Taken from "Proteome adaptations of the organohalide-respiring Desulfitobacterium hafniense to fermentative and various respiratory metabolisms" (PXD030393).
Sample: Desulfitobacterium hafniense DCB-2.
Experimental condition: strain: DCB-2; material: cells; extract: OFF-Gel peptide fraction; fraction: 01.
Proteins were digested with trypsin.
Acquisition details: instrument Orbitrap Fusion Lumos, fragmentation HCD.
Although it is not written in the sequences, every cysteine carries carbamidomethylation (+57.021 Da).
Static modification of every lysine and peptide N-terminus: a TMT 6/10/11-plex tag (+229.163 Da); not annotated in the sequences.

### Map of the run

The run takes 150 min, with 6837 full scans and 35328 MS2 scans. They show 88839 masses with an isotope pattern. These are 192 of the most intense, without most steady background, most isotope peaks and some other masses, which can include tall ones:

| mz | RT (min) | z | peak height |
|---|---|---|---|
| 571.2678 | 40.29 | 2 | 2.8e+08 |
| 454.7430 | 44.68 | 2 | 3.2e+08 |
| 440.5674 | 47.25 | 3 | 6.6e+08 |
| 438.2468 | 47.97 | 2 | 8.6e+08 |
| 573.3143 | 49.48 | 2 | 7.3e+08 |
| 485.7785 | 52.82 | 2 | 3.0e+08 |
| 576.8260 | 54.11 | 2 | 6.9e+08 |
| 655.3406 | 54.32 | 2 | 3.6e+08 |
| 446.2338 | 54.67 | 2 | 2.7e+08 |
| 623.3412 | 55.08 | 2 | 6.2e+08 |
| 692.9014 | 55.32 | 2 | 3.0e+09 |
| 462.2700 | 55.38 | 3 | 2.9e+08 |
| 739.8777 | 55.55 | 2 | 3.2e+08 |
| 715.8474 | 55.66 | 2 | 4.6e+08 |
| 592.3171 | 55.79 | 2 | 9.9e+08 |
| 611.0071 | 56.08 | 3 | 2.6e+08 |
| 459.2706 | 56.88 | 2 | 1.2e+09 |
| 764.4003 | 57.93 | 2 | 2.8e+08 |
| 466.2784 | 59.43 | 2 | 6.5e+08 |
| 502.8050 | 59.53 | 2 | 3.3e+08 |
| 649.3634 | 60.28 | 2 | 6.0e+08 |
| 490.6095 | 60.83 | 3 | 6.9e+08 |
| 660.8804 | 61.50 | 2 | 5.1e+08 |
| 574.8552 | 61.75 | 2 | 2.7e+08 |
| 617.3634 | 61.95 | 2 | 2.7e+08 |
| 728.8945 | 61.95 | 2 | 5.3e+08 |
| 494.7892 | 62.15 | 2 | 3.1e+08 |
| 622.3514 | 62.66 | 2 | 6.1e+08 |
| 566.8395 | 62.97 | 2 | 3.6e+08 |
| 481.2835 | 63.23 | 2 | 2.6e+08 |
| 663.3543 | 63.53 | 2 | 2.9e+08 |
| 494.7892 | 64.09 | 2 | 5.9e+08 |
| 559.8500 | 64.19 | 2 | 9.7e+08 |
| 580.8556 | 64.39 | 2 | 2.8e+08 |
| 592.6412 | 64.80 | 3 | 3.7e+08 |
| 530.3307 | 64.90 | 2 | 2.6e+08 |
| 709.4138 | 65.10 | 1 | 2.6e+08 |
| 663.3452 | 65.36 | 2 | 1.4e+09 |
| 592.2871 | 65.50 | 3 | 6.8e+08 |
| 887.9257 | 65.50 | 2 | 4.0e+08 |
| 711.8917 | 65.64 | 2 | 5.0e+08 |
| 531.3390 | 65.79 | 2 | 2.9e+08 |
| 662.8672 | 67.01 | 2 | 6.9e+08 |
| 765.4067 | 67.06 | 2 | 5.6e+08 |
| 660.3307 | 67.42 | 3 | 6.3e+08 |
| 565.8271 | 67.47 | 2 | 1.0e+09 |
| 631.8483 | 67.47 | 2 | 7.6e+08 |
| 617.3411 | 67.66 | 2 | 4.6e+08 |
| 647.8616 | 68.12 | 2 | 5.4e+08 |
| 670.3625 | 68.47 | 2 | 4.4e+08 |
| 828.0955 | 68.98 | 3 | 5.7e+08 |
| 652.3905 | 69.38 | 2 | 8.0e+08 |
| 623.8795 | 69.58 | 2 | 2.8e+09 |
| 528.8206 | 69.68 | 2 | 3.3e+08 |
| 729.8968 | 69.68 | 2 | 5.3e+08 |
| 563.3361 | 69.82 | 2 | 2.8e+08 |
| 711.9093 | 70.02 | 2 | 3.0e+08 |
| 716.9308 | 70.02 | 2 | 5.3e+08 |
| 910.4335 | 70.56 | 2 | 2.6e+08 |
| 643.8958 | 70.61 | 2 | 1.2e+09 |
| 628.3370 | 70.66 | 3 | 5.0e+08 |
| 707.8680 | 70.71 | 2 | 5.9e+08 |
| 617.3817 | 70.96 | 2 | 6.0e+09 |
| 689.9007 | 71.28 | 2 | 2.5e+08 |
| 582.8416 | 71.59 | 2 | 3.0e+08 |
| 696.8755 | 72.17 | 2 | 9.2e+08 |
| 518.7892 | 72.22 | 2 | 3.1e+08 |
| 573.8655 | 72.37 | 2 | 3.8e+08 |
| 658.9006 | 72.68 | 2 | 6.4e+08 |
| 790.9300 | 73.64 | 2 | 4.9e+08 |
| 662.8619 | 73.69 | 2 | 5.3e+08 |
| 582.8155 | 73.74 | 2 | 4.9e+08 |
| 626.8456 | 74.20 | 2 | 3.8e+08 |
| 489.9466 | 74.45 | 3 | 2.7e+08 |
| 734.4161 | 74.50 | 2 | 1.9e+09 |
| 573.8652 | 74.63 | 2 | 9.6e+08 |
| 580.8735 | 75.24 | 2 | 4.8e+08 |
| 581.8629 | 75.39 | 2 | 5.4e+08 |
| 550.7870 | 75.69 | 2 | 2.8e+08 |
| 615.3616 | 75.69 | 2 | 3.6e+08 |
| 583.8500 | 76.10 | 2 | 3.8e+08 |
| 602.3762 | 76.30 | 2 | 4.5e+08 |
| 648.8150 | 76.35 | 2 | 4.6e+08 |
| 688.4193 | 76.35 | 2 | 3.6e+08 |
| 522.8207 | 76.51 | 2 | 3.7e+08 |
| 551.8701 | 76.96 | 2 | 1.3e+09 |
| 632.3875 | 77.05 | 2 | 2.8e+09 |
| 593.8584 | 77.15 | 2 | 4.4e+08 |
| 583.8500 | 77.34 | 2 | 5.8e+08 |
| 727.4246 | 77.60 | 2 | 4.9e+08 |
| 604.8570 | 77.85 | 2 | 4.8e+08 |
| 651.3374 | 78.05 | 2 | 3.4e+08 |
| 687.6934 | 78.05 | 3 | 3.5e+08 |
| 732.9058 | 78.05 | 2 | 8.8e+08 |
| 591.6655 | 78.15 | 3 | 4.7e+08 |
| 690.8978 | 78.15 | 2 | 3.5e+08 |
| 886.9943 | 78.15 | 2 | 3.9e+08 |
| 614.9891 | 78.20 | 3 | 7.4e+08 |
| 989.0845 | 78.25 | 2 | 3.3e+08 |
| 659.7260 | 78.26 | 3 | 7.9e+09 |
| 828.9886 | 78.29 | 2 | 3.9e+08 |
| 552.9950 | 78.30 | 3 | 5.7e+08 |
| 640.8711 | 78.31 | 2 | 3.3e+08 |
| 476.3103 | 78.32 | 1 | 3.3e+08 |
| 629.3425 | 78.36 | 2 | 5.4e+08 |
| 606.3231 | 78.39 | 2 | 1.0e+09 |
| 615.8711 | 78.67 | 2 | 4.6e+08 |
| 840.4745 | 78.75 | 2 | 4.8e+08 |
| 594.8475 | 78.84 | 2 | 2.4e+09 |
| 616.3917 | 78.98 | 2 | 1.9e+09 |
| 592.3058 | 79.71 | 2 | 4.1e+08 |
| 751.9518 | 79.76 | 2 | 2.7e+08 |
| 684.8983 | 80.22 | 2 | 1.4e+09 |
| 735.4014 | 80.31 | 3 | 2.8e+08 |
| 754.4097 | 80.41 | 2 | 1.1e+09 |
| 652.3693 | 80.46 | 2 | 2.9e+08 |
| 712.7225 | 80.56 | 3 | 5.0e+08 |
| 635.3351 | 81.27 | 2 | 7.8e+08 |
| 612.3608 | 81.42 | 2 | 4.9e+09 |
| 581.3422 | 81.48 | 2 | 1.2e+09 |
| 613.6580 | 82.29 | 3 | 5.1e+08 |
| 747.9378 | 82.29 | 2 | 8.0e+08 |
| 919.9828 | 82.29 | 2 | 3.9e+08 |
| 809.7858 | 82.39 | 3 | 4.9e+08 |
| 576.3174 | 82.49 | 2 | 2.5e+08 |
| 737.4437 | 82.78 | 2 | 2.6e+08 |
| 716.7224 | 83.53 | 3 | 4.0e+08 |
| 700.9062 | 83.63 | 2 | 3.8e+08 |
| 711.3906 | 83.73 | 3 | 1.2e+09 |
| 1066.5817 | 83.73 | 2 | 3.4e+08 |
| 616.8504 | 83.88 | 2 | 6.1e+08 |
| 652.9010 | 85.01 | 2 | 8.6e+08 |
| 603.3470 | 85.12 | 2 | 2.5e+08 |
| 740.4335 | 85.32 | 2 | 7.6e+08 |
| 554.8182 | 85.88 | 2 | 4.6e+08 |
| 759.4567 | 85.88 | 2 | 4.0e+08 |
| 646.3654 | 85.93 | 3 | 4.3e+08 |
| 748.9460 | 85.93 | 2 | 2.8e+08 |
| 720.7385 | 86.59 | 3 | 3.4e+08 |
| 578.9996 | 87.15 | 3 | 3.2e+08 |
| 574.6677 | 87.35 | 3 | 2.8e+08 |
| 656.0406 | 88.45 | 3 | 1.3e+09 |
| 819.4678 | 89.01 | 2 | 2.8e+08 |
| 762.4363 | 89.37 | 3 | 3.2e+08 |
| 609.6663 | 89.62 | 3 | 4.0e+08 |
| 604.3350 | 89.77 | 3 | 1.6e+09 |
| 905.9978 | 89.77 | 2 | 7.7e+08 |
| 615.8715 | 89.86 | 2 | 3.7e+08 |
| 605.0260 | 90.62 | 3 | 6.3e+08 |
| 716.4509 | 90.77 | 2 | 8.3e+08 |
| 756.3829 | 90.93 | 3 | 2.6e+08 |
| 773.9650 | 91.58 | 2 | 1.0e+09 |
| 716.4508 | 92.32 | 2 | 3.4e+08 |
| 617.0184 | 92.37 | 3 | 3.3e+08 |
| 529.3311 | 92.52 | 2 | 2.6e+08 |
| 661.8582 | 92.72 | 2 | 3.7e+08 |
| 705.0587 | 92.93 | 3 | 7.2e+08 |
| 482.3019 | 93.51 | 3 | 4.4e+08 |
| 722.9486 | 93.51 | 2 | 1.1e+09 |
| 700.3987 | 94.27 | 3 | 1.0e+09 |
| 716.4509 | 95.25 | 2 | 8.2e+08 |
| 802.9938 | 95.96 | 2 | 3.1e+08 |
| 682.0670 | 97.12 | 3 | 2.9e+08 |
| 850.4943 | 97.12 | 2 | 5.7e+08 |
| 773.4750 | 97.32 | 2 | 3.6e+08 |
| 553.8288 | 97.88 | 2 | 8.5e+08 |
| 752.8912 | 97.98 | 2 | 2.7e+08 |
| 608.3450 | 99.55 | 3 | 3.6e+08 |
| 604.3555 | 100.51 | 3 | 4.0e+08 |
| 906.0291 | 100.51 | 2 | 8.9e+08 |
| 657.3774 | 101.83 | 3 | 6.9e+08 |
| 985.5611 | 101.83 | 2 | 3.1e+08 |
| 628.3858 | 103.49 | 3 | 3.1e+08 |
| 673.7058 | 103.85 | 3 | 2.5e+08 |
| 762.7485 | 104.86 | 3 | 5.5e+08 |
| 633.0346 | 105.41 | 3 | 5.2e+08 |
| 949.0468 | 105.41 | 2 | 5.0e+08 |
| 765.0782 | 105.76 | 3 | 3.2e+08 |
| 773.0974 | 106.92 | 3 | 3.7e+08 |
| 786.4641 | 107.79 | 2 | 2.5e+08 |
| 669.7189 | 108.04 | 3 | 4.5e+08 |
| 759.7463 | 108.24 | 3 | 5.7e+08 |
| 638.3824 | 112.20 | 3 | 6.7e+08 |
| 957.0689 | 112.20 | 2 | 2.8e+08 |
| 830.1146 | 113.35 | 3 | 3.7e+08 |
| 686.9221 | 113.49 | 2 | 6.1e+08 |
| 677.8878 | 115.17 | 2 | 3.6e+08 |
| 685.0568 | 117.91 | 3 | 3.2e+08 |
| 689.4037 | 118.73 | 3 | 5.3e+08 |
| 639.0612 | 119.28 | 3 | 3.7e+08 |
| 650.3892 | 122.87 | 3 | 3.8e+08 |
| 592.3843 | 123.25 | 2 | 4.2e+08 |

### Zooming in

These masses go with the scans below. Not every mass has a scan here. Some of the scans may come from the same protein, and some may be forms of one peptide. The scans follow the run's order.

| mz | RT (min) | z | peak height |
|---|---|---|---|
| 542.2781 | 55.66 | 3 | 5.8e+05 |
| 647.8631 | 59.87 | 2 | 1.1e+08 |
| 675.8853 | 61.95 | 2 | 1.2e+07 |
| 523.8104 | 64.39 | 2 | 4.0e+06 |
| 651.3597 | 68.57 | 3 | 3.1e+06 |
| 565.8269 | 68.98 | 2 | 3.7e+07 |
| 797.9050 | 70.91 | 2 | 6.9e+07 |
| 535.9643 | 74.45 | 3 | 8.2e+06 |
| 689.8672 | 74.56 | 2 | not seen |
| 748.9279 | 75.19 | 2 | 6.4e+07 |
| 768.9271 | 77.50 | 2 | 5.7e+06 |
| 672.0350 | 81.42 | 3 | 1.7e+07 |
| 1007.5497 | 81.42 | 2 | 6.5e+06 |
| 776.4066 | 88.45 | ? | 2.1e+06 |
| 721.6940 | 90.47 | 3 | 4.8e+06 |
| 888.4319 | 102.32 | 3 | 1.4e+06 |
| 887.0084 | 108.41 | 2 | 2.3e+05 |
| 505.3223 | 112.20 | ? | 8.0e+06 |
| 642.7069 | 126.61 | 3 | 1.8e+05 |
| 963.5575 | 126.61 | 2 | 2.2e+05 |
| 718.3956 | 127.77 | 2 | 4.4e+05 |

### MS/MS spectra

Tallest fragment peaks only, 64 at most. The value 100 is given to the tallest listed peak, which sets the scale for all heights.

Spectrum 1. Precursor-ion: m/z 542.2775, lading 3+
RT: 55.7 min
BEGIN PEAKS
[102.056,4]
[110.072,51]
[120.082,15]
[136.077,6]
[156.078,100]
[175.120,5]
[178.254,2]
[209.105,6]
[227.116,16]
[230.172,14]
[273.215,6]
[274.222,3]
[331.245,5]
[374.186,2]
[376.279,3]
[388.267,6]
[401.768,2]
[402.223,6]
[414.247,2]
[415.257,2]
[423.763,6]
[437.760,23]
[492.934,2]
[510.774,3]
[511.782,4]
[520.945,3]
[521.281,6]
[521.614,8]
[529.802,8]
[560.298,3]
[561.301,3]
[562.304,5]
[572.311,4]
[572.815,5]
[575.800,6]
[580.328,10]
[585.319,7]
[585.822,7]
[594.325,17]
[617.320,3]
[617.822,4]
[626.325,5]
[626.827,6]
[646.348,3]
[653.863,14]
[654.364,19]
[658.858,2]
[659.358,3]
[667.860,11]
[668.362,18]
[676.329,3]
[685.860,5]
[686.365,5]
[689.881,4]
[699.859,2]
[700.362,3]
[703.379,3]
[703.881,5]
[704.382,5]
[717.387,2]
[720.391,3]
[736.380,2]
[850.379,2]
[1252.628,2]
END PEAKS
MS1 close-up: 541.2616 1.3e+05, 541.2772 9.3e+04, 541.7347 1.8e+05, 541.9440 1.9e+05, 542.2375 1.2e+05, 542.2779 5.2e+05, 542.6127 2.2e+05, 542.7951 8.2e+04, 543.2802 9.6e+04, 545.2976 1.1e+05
Labelled peaks: {"156.078": "y1", "227.116": "y2", "374.186": "y3", "402.223": "b2", "437.760": "b4^2+", "575.800": "b6^2+", "626.325": "b7^2+", "699.859": "b8^2+", "209.105": "y2-H2O", "617.320": "b7-H2O^2+", "520.945": "parent-CH4SO^3+", "102.056": "immonium E", "110.072": "immonium H", "120.082": "immonium F", "230.172": "cleaved tag", "521.281": "parent-CH4SO^3+ iso1", "521.614": "parent-CH4SO^3+ iso2", "617.822": "b7-H2O^2+ iso1", "626.827": "b7^2+ iso1", "700.362": "b8^2+ iso1"}
Possible identities:
1. GDKDM(+15.99)ETFAH (0.99)
Source protein: Tryptophan synthase beta chain (trpB, B8FVH6)

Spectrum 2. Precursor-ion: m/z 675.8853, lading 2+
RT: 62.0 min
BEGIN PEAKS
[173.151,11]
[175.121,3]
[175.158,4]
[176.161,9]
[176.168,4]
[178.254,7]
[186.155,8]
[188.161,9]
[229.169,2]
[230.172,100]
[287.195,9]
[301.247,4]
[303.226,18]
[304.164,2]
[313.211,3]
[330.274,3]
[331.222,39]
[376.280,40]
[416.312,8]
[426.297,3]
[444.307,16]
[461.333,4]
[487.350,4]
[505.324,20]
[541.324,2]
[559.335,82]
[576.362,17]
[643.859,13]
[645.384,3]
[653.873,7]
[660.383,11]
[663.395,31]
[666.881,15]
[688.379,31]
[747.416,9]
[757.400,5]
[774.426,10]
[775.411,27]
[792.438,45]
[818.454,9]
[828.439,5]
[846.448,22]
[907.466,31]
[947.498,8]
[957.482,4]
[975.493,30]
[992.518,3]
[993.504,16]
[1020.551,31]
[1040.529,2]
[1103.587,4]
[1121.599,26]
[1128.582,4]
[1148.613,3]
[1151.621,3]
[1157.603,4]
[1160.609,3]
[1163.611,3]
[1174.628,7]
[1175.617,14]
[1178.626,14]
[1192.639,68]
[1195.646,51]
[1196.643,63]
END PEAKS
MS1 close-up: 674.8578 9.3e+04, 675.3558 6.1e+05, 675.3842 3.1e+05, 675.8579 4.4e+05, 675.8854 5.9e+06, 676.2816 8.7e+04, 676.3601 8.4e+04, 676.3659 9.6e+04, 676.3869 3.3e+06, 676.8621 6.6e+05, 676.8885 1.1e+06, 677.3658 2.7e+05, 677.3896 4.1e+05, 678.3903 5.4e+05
Labelled peaks: none made
Possible identities: unassigned

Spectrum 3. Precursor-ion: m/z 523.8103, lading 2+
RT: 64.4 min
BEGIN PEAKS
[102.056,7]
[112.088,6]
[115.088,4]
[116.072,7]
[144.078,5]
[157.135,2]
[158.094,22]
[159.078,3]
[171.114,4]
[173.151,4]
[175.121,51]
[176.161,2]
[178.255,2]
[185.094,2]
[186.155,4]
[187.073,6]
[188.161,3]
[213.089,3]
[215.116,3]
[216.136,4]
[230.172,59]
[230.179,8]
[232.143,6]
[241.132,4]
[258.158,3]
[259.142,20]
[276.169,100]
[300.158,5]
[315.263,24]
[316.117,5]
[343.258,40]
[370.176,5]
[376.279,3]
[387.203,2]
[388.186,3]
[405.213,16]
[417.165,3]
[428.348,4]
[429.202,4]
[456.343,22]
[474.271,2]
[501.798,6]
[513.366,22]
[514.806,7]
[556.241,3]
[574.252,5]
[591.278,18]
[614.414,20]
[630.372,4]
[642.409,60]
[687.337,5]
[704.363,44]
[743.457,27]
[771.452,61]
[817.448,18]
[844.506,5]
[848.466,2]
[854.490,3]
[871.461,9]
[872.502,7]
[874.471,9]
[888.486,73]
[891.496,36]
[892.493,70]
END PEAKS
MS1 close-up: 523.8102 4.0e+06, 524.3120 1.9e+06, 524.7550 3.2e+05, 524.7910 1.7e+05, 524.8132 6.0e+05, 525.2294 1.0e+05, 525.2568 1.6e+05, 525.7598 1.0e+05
Labelled peaks: {"175.121": "y1", "276.169": "y2", "405.213": "y3", "591.278": "y5", "704.363": "y6", "343.258": "b1", "456.343": "b2", "513.366": "b3", "642.409": "b4", "771.452": "b5", "872.502": "b6", "158.094": "y1-NH3", "258.158": "y2-H2O", "259.142": "y2-NH3", "387.203": "y3-H2O", "388.186": "y3-NH3", "574.252": "y5-NH3", "687.337": "y6-NH3", "854.490": "b6-H2O", "315.263": "a1", "428.348": "a2", "614.414": "a4", "743.457": "a5", "844.506": "a6", "514.806": "parent-H2O^2+", "159.078": "int GE-CO", "171.114": "int IG", "187.073": "int GE", "300.158": "int IGE", "316.117": "int GEE", "417.165": "int GEET", "429.202": "int IGEE", "102.056": "immonium E", "112.088": "immonium R-NH3", "230.172": "cleaved tag"}
Possible identities:
1. IIGEETR (0.99)
Source protein: Tryptophan synthase beta chain (trpB, B8FVH6)

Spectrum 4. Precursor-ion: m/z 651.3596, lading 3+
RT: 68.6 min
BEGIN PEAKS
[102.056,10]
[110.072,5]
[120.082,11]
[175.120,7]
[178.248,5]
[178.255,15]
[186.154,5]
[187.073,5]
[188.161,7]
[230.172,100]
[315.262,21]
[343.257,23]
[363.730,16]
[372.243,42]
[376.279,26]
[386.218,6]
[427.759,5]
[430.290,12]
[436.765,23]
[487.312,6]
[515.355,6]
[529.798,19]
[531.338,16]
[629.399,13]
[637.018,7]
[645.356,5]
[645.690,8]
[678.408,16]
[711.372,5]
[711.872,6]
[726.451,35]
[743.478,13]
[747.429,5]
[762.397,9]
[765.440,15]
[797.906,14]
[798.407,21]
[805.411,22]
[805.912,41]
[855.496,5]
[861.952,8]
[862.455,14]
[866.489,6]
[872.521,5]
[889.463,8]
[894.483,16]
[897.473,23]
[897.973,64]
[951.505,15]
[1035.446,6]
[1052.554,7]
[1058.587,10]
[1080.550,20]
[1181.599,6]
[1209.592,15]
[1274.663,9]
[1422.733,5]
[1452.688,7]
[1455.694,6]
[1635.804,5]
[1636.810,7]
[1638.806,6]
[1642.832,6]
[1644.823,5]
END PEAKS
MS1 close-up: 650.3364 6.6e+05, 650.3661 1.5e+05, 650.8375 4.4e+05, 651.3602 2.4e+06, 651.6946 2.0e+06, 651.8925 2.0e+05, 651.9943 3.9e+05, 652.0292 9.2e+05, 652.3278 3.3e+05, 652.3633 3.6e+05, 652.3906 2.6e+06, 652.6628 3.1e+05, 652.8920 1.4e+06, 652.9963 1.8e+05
Labelled peaks: {"376.279": "y1", "743.478": "y4", "372.243": "y4^2+", "872.521": "y5", "436.765": "y5^2+", "1058.587": "y7", "529.798": "y7^2+", "1274.663": "y9", "711.372": "y10^2+", "805.411": "y12^2+", "343.257": "b1", "430.290": "b2", "531.338": "b3", "678.408": "b4", "765.440": "b5", "894.483": "b6", "951.505": "b7", "1080.550": "b8", "1209.592": "b9", "515.355": "y2-NH3", "629.399": "y3-NH3", "726.451": "y4-NH3", "363.730": "y4-NH3^2+", "855.496": "y5-NH3", "427.759": "y5-H2O^2+", "747.429": "b5-H2O", "315.262": "a1", "866.489": "a6", "1052.554": "a8", "1181.599": "a9", "645.356": "parent-H2O^3+", "645.690": "parent-NH3^3+", "187.073": "int EG", "102.056": "immonium E", "120.082": "immonium F", "230.172": "cleaved tag", "711.872": "y10^2+ iso1", "805.912": "y12^2+ iso1"}
Possible identities:
1. ISTFSEGEEPNRK (0.99)
Source protein: RNA-binding protein KhpB (khpB, B8G0L4)

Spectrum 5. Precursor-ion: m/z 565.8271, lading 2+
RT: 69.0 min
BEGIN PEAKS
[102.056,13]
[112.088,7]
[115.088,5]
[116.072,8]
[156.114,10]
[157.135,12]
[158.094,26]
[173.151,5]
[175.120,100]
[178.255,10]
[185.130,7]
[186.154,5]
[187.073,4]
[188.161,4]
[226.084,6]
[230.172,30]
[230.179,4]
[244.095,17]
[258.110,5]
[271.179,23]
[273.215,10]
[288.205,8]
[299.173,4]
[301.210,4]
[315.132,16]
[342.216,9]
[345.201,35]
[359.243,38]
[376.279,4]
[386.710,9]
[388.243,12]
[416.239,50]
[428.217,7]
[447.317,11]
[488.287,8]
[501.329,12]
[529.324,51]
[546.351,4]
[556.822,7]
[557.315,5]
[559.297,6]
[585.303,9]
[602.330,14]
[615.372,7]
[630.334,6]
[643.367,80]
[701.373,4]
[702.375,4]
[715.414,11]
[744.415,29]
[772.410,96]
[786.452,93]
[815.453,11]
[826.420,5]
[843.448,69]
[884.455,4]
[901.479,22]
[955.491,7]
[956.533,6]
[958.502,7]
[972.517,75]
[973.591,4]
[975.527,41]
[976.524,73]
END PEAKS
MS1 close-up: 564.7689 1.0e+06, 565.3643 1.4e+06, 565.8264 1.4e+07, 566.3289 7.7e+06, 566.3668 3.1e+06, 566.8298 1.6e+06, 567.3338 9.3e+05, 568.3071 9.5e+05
Labelled peaks: {"175.120": "y1", "288.205": "y2", "359.243": "y3", "488.287": "y4", "602.330": "y5", "715.414": "y6", "786.452": "y7", "345.201": "b1", "416.239": "b2", "529.324": "b3", "643.367": "b4", "772.410": "b5", "843.448": "b6", "956.533": "b7", "158.094": "y1-NH3", "271.179": "y2-NH3", "342.216": "y3-NH3", "585.303": "y5-NH3", "826.420": "b6-NH3", "388.243": "a2", "501.329": "a3", "615.372": "a4", "744.415": "a5", "815.453": "a6", "556.822": "parent-H2O^2+", "557.315": "parent-NH3^2+", "157.135": "int AI-CO", "185.130": "int AI", "226.084": "int NE-H2O", "244.095": "int NE", "299.173": "int AIN", "315.132": "int NEA", "428.217": "int AINE", "102.056": "immonium E", "112.088": "immonium R-NH3", "230.172": "cleaved tag"}
Possible identities:
1. DAINEALR (0.99)
Source protein: Tryptophan synthase beta chain (trpB, B8FVH6)

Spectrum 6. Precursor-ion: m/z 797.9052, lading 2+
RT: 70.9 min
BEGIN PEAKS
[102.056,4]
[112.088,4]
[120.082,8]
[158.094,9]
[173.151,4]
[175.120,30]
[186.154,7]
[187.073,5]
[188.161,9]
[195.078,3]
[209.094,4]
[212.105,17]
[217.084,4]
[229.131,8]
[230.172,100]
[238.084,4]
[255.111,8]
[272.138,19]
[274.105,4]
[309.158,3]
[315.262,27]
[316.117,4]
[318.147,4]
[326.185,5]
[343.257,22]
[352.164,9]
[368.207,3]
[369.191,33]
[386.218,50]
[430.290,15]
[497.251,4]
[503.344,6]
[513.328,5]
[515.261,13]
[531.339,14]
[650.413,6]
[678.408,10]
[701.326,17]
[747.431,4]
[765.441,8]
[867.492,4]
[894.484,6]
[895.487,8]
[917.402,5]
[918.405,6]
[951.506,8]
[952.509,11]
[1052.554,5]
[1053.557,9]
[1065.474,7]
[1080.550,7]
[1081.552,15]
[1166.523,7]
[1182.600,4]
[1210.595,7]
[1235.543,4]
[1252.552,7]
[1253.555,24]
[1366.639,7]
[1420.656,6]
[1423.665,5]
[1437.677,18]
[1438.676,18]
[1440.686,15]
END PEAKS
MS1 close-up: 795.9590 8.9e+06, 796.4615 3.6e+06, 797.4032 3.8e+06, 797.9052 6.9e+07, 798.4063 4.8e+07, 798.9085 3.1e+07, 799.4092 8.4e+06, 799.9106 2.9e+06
Against scan 4, the neutral mass is about 357.26 Da lighter. Recurring here: scan 4's b1, b2, b3, b4, b5, b6, b7 and b8. Moved by the same mass: scan 4's y4 to 386.218 (y3 here), y5 to 515.261 (y4 here), y7 to 701.326 (y6 here), y9 to 917.402 (y8 here).
Labelled peaks: {"175.120": "y1", "386.218": "y3", "515.261": "y4", "701.326": "y6", "917.402": "y8", "1252.552": "y11", "343.257": "b1", "430.290": "b2", "531.339": "b3", "678.408": "b4", "765.441": "b5", "894.484": "b6", "951.506": "b7", "1080.550": "b8", "158.094": "y1-NH3", "272.138": "y2-NH3", "368.207": "y3-H2O", "369.191": "y3-NH3", "497.251": "y4-H2O", "513.328": "b3-H2O", "747.431": "b5-H2O", "315.262": "a1", "503.344": "a3", "650.413": "a4", "1052.554": "a8", "187.073": "int EG", "212.105": "int PN", "217.084": "int SE", "274.105": "int SEG", "316.117": "int EGE", "102.056": "immonium E", "112.088": "immonium R-NH3", "120.082": "immonium F", "230.172": "cleaved tag"}
Possible identities:
1. ISTFSEGEEPNR (0.99)
Source protein: RNA-binding protein KhpB (khpB, B8G0L4)

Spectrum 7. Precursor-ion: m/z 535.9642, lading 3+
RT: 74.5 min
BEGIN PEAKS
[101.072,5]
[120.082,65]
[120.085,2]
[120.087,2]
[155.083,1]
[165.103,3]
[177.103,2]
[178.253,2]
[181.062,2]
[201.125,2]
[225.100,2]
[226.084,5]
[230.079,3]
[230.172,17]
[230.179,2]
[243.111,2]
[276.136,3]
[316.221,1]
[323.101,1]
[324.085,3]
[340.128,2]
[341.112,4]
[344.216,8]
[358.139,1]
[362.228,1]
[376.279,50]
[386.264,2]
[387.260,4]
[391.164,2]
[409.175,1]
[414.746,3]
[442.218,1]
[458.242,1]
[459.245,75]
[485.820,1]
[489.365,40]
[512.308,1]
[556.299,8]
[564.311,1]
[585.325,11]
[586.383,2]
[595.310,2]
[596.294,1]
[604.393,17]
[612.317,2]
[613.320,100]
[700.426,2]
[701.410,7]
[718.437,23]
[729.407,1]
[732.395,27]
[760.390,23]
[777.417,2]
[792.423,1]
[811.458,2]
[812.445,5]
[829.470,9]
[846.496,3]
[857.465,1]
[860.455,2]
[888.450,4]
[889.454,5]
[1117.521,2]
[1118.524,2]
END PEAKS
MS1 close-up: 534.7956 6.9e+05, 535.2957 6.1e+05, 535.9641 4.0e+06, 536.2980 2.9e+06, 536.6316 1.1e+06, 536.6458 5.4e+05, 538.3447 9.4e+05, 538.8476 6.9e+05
Labelled peaks: {"376.279": "y1", "489.365": "y2", "604.393": "y3", "718.437": "y4", "846.496": "y5", "344.216": "b1", "459.245": "b2", "556.299": "b3", "613.320": "b4", "760.390": "b5", "888.450": "b6", "1117.521": "b8", "586.383": "y3-H2O", "700.426": "y4-H2O", "701.410": "y4-NH3", "829.470": "y5-NH3", "414.746": "y5-H2O^2+", "442.218": "b2-NH3", "595.310": "b4-H2O", "596.294": "b4-NH3", "316.221": "a1", "585.325": "a4", "732.395": "a5", "860.455": "a6", "155.083": "int PG", "230.079": "int ND", "243.111": "int QN", "276.136": "int FQ", "358.139": "int QND", "101.072": "immonium Q", "120.082": "immonium F", "230.172": "cleaved tag", "1118.524": "b8 iso1"}
Possible identities:
1. NDPGFQNDLK (0.99)
Source protein: Tryptophan synthase beta chain (trpB, B8FVH6)

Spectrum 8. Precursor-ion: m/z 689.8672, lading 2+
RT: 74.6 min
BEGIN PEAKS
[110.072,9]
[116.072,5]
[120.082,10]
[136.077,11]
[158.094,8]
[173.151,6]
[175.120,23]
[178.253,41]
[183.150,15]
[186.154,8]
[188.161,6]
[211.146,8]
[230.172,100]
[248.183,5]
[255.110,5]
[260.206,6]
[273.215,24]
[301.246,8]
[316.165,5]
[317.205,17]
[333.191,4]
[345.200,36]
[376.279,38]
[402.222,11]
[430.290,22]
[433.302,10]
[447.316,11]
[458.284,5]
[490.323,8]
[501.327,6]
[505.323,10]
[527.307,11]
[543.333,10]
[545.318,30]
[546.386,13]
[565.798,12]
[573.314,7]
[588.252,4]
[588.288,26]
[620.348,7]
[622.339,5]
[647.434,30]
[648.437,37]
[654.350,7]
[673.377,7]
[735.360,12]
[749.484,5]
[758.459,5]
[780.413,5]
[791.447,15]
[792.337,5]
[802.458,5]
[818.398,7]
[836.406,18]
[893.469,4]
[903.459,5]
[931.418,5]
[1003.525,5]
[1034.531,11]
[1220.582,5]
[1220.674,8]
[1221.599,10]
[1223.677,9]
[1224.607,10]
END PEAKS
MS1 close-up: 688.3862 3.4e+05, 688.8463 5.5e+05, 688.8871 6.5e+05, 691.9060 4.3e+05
Labelled peaks: {"175.120": "y1", "333.191": "y3", "543.333": "y5", "791.447": "y7", "1034.531": "y9", "345.200": "b1", "588.288": "b3", "735.360": "b4", "836.406": "b5", "158.094": "y1-NH3", "316.165": "y3-NH3", "818.398": "b5-H2O", "317.205": "a1", "120.082": "immonium F", "230.172": "cleaved tag"}
Possible identities:
1. DQDFTPLASR (0.80)
2. anything else (0.20)
Source protein: Tryptophan synthase beta chain (trpB, B8FVH6), if the peptide is right

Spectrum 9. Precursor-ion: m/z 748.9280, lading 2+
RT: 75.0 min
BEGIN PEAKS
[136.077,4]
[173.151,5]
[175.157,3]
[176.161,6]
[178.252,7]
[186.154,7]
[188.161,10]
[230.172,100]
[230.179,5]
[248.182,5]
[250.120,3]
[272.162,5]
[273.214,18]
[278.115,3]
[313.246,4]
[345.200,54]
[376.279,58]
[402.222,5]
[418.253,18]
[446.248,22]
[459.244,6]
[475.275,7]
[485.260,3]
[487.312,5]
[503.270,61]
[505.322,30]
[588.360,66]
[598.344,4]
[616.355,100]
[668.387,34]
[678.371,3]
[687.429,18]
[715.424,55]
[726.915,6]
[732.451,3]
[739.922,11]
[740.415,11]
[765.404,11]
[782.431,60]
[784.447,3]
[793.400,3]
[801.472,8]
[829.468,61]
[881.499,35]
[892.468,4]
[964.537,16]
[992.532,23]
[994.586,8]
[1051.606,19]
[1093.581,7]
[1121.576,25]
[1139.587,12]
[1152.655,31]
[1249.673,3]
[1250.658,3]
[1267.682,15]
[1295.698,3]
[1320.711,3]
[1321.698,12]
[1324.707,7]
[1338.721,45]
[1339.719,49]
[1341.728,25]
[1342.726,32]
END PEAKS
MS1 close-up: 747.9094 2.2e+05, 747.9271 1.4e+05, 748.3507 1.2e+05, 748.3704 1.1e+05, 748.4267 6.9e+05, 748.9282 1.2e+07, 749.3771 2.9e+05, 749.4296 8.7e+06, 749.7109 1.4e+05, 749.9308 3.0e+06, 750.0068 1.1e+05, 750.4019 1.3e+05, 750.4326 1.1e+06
Labelled peaks: {"376.279": "y1", "505.322": "y2", "668.387": "y3", "782.431": "y4", "881.499": "y5", "994.586": "y6", "1051.606": "y7", "1152.655": "y8", "345.200": "b1", "446.248": "b2", "503.270": "b3", "616.355": "b4", "715.424": "b5", "829.468": "b6", "992.532": "b7", "1121.576": "b8", "487.312": "y2-H2O", "765.404": "y4-NH3", "485.260": "b3-H2O", "598.344": "b4-H2O", "418.253": "a2", "475.275": "a3", "588.360": "a4", "687.429": "a5", "801.472": "a6", "964.537": "a7", "1093.581": "a8", "739.922": "parent-H2O^2+", "740.415": "parent-NH3^2+", "250.120": "int NY-CO", "272.162": "int TGL", "278.115": "int NY", "136.077": "immonium Y", "230.172": "cleaved tag"}
Possible identities:
1. DTGLVNYEK (0.99)
Source protein: DEAD/DEAH box helicase domain protein (Dhaf_3073, B8G035)

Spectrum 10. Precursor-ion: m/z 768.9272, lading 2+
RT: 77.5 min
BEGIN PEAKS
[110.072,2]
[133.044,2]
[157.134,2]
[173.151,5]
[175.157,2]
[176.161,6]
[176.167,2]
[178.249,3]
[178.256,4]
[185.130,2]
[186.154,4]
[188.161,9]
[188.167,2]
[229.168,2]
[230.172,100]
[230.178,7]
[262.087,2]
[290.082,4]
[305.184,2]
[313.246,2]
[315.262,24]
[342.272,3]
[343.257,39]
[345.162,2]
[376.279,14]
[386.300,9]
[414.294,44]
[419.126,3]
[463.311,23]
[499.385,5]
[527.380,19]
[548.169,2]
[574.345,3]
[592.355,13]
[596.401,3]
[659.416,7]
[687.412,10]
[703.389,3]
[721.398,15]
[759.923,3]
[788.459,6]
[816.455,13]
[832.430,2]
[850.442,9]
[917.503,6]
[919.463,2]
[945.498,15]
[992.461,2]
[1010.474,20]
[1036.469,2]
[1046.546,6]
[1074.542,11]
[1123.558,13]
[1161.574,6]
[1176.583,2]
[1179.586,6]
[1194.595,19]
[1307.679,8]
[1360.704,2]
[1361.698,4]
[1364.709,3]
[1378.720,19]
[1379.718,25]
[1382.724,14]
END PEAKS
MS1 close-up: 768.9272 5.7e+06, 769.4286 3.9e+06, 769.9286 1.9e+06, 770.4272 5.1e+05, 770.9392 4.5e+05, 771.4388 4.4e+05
Labelled peaks: {"376.279": "y1", "463.311": "y2", "592.355": "y3", "721.398": "y4", "850.442": "y5", "1010.474": "y6", "1123.558": "y7", "1194.595": "y8", "343.257": "b1", "414.294": "b2", "527.380": "b3", "687.412": "b4", "816.455": "b5", "945.498": "b6", "1074.542": "b7", "1161.574": "b8", "574.345": "y3-H2O", "703.389": "y4-H2O", "832.430": "y5-H2O", "992.461": "y6-H2O", "1176.583": "y8-H2O", "315.262": "a1", "386.300": "a2", "499.385": "a3", "659.416": "a4", "788.459": "a5", "917.503": "a6", "1046.546": "a7", "759.923": "parent-H2O^2+", "157.134": "int AL-CO", "185.130": "int AL", "262.087": "int CE-CO", "290.082": "int CE", "345.162": "int ALC", "419.126": "int CEE", "548.169": "int CEEE", "133.044": "immonium C(cam)", "230.172": "cleaved tag"}
Possible identities:
1. LALCEEESK (0.99)
Source protein: DEAD/DEAH box helicase domain protein (Dhaf_3073, B8G035)

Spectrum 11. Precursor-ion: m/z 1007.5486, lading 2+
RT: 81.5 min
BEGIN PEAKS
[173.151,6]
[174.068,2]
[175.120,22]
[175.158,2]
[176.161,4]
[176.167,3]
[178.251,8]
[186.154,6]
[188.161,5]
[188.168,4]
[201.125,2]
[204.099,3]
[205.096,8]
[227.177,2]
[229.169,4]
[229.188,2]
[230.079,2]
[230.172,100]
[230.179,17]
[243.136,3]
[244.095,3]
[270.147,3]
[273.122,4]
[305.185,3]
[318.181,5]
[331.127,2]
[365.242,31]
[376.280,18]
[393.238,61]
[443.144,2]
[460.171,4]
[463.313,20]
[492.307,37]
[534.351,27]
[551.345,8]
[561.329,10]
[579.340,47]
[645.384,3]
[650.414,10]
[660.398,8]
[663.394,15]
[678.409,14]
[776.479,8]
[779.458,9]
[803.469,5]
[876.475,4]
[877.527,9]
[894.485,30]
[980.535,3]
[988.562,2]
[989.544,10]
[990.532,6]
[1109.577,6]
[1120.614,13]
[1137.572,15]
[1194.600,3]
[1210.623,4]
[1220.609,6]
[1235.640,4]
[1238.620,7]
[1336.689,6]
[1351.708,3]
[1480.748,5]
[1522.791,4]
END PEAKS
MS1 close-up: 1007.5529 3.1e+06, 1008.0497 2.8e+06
Labelled peaks: {"376.280": "y1", "463.313": "y2", "534.351": "y3", "663.394": "y4", "776.479": "y5", "877.527": "y6", "1120.614": "y8", "1235.640": "y9", "1336.689": "y10", "1522.791": "y12", "393.238": "b1", "492.307": "b2", "579.340": "b3", "678.409": "b4", "779.458": "b5", "894.485": "b6", "1137.572": "b8", "1238.620": "b9", "1351.708": "b10", "1480.748": "b11", "645.384": "y4-H2O", "988.562": "y7-H2O", "989.544": "y7-NH3", "561.329": "b3-H2O", "660.398": "b4-H2O", "876.475": "b6-H2O", "1220.609": "b9-H2O", "365.242": "a1", "551.345": "a3", "650.414": "a4", "1109.577": "a8", "1210.623": "a9", "201.125": "int VT", "230.079": "int DN", "243.136": "int LE", "244.095": "int NE", "331.127": "int TDN", "460.171": "int TDNE", "230.172": "cleaved tag"}
Possible identities:
1. YVSVTDNETLEASK (0.99)
Source protein: Tryptophan synthase beta chain (trpB, B8FVH6)

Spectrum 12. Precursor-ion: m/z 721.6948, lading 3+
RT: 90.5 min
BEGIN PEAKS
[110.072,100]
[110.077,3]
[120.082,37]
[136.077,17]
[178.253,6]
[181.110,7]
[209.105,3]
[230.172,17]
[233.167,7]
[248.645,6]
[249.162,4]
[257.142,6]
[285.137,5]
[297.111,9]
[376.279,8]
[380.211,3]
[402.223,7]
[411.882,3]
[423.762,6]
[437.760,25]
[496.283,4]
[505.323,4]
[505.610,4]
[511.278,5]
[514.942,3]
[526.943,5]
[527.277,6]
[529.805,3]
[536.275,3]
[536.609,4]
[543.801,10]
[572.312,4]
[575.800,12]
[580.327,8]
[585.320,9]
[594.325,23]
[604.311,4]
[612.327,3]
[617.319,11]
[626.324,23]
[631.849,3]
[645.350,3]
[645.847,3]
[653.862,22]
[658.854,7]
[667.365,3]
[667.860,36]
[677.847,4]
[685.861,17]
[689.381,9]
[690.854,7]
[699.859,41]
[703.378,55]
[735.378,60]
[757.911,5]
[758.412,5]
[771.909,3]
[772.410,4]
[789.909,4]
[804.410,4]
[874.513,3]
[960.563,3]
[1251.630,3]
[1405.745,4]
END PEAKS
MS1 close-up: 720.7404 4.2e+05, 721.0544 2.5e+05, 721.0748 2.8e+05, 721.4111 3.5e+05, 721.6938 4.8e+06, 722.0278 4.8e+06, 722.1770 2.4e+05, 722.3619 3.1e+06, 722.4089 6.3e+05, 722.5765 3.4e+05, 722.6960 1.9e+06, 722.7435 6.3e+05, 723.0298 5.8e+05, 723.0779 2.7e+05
Compared with scan 1, this peptide measures about 538.25 Da heavier. Shared peaks include scan 1's b2, b4^2+, b6^2+, b7^2+ and b8^2+.
Labelled peaks: {"297.111": "y2", "402.223": "b2", "874.513": "b4", "437.760": "b4^2+", "511.278": "b5^2+", "575.800": "b6^2+", "1251.630": "b7", "626.324": "b7^2+", "699.859": "b8^2+", "735.378": "b9^2+", "617.319": "b7-H2O^2+", "690.854": "b8-H2O^2+", "1405.745": "b9-CH4SO", "181.110": "int AH-CO", "209.105": "int AH", "257.142": "int HF-CO", "285.137": "int HF", "110.072": "immonium H", "120.082": "immonium F", "136.077": "immonium Y", "230.172": "cleaved tag"}
Possible identities:
1. GDKDM(+15.99)ETFAHFIYD (0.99)
Source protein: Tryptophan synthase beta chain (trpB, B8FVH6)

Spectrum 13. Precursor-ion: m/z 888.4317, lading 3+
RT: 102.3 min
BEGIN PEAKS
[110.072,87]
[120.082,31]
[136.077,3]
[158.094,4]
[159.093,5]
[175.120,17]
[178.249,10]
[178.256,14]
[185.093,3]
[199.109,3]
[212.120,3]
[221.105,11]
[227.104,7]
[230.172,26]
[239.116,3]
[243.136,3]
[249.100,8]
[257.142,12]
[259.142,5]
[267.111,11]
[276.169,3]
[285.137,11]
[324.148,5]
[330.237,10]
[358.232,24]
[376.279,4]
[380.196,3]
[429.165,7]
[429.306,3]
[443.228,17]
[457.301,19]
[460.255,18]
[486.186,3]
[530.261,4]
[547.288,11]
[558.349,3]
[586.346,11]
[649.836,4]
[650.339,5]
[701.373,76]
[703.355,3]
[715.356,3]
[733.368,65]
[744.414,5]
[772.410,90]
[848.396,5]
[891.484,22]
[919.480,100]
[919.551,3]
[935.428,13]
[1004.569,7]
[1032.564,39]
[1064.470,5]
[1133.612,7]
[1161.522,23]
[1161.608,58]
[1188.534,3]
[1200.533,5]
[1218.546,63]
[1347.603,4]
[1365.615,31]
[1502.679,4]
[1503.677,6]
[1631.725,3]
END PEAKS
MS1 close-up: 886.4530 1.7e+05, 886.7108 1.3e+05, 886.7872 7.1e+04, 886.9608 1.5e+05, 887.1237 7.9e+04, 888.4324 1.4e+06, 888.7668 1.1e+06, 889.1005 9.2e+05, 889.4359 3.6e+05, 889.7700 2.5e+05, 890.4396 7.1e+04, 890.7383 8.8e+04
Labelled peaks: {"175.120": "y1", "276.169": "y2", "460.255": "y4", "547.288": "y5", "733.368": "y6", "848.396": "y7", "935.428": "y8", "1064.470": "y9", "1161.522": "y10", "1218.546": "y11", "1365.615": "y12", "1502.679": "y13", "1631.725": "y14", "358.232": "b1", "457.301": "b2", "586.346": "b3", "701.373": "b4", "772.410": "b5", "919.480": "b6", "1032.564": "b7", "1161.608": "b8", "649.836": "b9^2+", "158.094": "y1-NH3", "259.142": "y2-NH3", "443.228": "y4-NH3", "530.261": "y5-NH3", "715.356": "y6-H2O", "1200.533": "y11-H2O", "1347.603": "y12-H2O", "330.237": "a1", "429.306": "a2", "558.349": "a3", "744.414": "a5", "891.484": "a6", "1004.569": "a7", "1133.612": "a8", "185.093": "int SP", "199.109": "int PE-CO", "227.104": "int PE", "239.116": "int EH-CO", "243.136": "int LE", "249.100": "int EH-H2O", "257.142": "int HF-CO", "267.111": "int EH", "285.137": "int HF", "380.196": "int LEH", "429.165": "int PESD", "110.072": "immonium H", "120.082": "immonium F", "159.093": "immonium W", "230.172": "cleaved tag", "650.339": "b9^2+ iso1", "1503.677": "y13 iso1"}
Possible identities:
1. QVEDAFLEHFGPESDWSPSTR (0.99)
Source protein: DEAD/DEAH box helicase domain protein (Dhaf_3073, B8G035)

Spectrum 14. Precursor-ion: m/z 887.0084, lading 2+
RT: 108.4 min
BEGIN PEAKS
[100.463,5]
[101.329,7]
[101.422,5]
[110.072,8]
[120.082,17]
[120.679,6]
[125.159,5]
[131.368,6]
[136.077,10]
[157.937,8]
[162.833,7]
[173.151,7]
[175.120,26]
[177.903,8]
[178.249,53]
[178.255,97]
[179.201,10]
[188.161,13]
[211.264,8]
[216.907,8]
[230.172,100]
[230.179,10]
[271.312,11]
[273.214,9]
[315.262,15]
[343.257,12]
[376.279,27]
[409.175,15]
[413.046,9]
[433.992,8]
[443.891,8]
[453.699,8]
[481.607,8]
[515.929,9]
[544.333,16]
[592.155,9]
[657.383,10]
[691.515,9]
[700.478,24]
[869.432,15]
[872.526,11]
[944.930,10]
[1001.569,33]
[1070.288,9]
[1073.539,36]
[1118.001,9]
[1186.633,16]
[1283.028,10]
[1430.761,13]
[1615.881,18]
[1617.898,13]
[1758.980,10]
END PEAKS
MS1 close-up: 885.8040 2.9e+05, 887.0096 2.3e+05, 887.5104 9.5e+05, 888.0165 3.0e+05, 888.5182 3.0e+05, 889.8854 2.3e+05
Labelled peaks: {"175.120": "y1", "700.478": "y6", "872.526": "y8", "1001.569": "y9", "1430.761": "y13", "343.257": "b1", "544.333": "b3", "1073.539": "b8", "1186.633": "b9", "315.262": "a1", "230.172": "cleaved tag"}
Possible identities:
1. LSNLDEGDIISVIR (0.99)
Source protein: DEAD/DEAH box helicase domain protein (Dhaf_3073, B8G035)

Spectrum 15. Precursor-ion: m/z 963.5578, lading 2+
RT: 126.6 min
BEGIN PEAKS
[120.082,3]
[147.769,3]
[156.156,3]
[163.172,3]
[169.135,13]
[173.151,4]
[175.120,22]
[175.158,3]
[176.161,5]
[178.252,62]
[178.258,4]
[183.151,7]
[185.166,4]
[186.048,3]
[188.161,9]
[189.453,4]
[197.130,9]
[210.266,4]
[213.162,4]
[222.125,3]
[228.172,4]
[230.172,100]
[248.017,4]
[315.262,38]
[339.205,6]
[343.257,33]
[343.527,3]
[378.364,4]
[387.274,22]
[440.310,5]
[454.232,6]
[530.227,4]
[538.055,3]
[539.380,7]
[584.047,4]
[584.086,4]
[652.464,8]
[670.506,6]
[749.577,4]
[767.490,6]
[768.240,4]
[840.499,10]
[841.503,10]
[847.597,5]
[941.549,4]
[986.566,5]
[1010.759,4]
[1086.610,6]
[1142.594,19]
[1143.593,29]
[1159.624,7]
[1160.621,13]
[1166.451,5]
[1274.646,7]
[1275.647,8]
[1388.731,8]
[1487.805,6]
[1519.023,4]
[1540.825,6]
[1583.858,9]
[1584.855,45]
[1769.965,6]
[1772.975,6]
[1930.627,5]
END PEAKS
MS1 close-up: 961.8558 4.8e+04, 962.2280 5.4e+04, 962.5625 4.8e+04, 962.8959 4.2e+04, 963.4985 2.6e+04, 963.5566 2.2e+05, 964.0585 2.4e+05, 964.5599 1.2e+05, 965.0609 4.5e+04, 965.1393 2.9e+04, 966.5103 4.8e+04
Labelled peaks: {"175.120": "y1", "387.274": "y3", "840.499": "y7", "941.549": "y8", "1159.624": "y9", "1274.646": "y10", "1583.858": "y13", "343.257": "b1", "440.310": "b2", "539.380": "b3", "652.464": "b4", "767.490": "b5", "1086.610": "b7", "1142.594": "y9-NH3", "315.262": "a1", "339.205": "int PLQ", "454.232": "int PLQD", "230.172": "cleaved tag", "841.503": "y7 iso1", "1275.647": "y10 iso1"}
Possible identities:
1. LPVLDW(+31.99)TPLQDLVR (0.90)
Source protein: DEAD/DEAH box helicase domain protein (Dhaf_3073, B8G035)

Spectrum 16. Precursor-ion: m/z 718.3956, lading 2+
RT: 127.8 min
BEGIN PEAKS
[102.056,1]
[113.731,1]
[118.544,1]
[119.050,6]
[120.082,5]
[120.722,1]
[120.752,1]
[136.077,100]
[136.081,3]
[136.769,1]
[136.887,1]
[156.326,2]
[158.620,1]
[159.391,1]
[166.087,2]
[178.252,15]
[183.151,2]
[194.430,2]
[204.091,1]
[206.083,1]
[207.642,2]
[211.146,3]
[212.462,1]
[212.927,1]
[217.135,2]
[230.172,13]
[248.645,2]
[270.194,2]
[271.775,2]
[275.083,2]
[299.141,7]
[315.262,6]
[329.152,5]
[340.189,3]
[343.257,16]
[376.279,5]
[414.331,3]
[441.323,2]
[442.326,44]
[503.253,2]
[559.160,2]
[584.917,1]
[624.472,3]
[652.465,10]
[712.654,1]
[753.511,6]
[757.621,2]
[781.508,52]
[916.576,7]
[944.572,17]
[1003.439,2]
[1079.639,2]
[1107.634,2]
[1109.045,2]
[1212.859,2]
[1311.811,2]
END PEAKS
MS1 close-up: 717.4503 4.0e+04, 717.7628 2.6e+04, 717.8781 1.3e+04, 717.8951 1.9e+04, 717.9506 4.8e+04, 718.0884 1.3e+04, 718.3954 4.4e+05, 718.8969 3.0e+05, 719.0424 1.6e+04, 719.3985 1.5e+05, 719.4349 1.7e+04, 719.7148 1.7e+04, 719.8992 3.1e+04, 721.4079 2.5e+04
Labelled peaks: {"166.087": "y1", "329.152": "y2", "343.257": "b1", "442.326": "b2", "652.465": "b4", "781.508": "b5", "944.572": "b6", "1107.634": "b7", "315.262": "a1", "414.331": "a2", "624.472": "a4", "753.511": "a5", "916.576": "a6", "1079.639": "a7", "183.151": "int PL-CO", "211.146": "int PL", "340.189": "int PLE", "503.253": "int PLEY", "102.056": "immonium E", "120.082": "immonium F", "136.077": "immonium Y", "230.172": "cleaved tag"}
Possible identities:
1. IVPLEYYYF (0.99)
Source protein: DEAD/DEAH box helicase domain protein (Dhaf_3073, B8G035)

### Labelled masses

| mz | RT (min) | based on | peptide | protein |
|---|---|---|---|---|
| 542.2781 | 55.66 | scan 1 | GDKDM(+15.99)ETFAH | trpB |
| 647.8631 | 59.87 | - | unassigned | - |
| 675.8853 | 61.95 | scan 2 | unassigned | - |
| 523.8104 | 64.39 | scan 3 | IIGEETR | trpB |
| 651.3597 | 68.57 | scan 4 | ISTFSEGEEPNRK | khpB |
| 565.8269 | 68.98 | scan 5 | DAINEALR | trpB |
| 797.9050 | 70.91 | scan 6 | ISTFSEGEEPNR | khpB |
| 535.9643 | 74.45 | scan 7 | NDPGFQNDLK | trpB |
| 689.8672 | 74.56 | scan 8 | DQDFTPLASR (uncertain) | trpB, if the peptide is right |
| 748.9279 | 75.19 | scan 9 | DTGLVNYEK | DEAD/DEAH box helicase domain protein (B8G035) |
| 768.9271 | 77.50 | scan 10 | LALCEEESK | DEAD/DEAH box helicase domain protein (B8G035) |
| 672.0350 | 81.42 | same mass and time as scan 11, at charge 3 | YVSVTDNETLEASK | trpB |
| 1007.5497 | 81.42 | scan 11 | YVSVTDNETLEASK | trpB |
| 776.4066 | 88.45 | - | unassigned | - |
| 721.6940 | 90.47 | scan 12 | GDKDM(+15.99)ETFAHFIYD | trpB |
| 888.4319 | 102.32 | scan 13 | QVEDAFLEHFGPESDWSPSTR | DEAD/DEAH box helicase domain protein (B8G035) |
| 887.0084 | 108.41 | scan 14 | LSNLDEGDIISVIR | DEAD/DEAH box helicase domain protein (B8G035) |
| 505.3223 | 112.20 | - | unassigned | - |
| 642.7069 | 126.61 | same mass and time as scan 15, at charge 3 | LPVLDW(+31.99)TPLQDLVR | DEAD/DEAH box helicase domain protein (B8G035) |
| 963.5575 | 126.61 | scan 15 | LPVLDW(+31.99)TPLQDLVR | DEAD/DEAH box helicase domain protein (B8G035) |
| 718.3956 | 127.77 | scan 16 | IVPLEYYYF | DEAD/DEAH box helicase domain protein (B8G035) |

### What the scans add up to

- Scans 1, 3, 5, 7, 11 and 12: 6 peptides of Tryptophan synthase beta chain (trpB, B8FVH6). These scans cover residues 43-52, 175-182, 214-220, 331-344 and 386-399 of its 399 residues. Scan 8 may belong here too.
- Scans 4 and 6: 2 peptides of RNA-binding protein KhpB (khpB, B8G0L4). These scans cover residues 188-200 of its 212 residues.
- Scans 9, 10, 13, 14, 15 and 16: 6 peptides of DEAD/DEAH box helicase domain protein (Dhaf_3073, B8G035). These scans cover residues 198-206, 209-217, 287-307, 552-560, 661-674 and 710-723 of its 762 residues.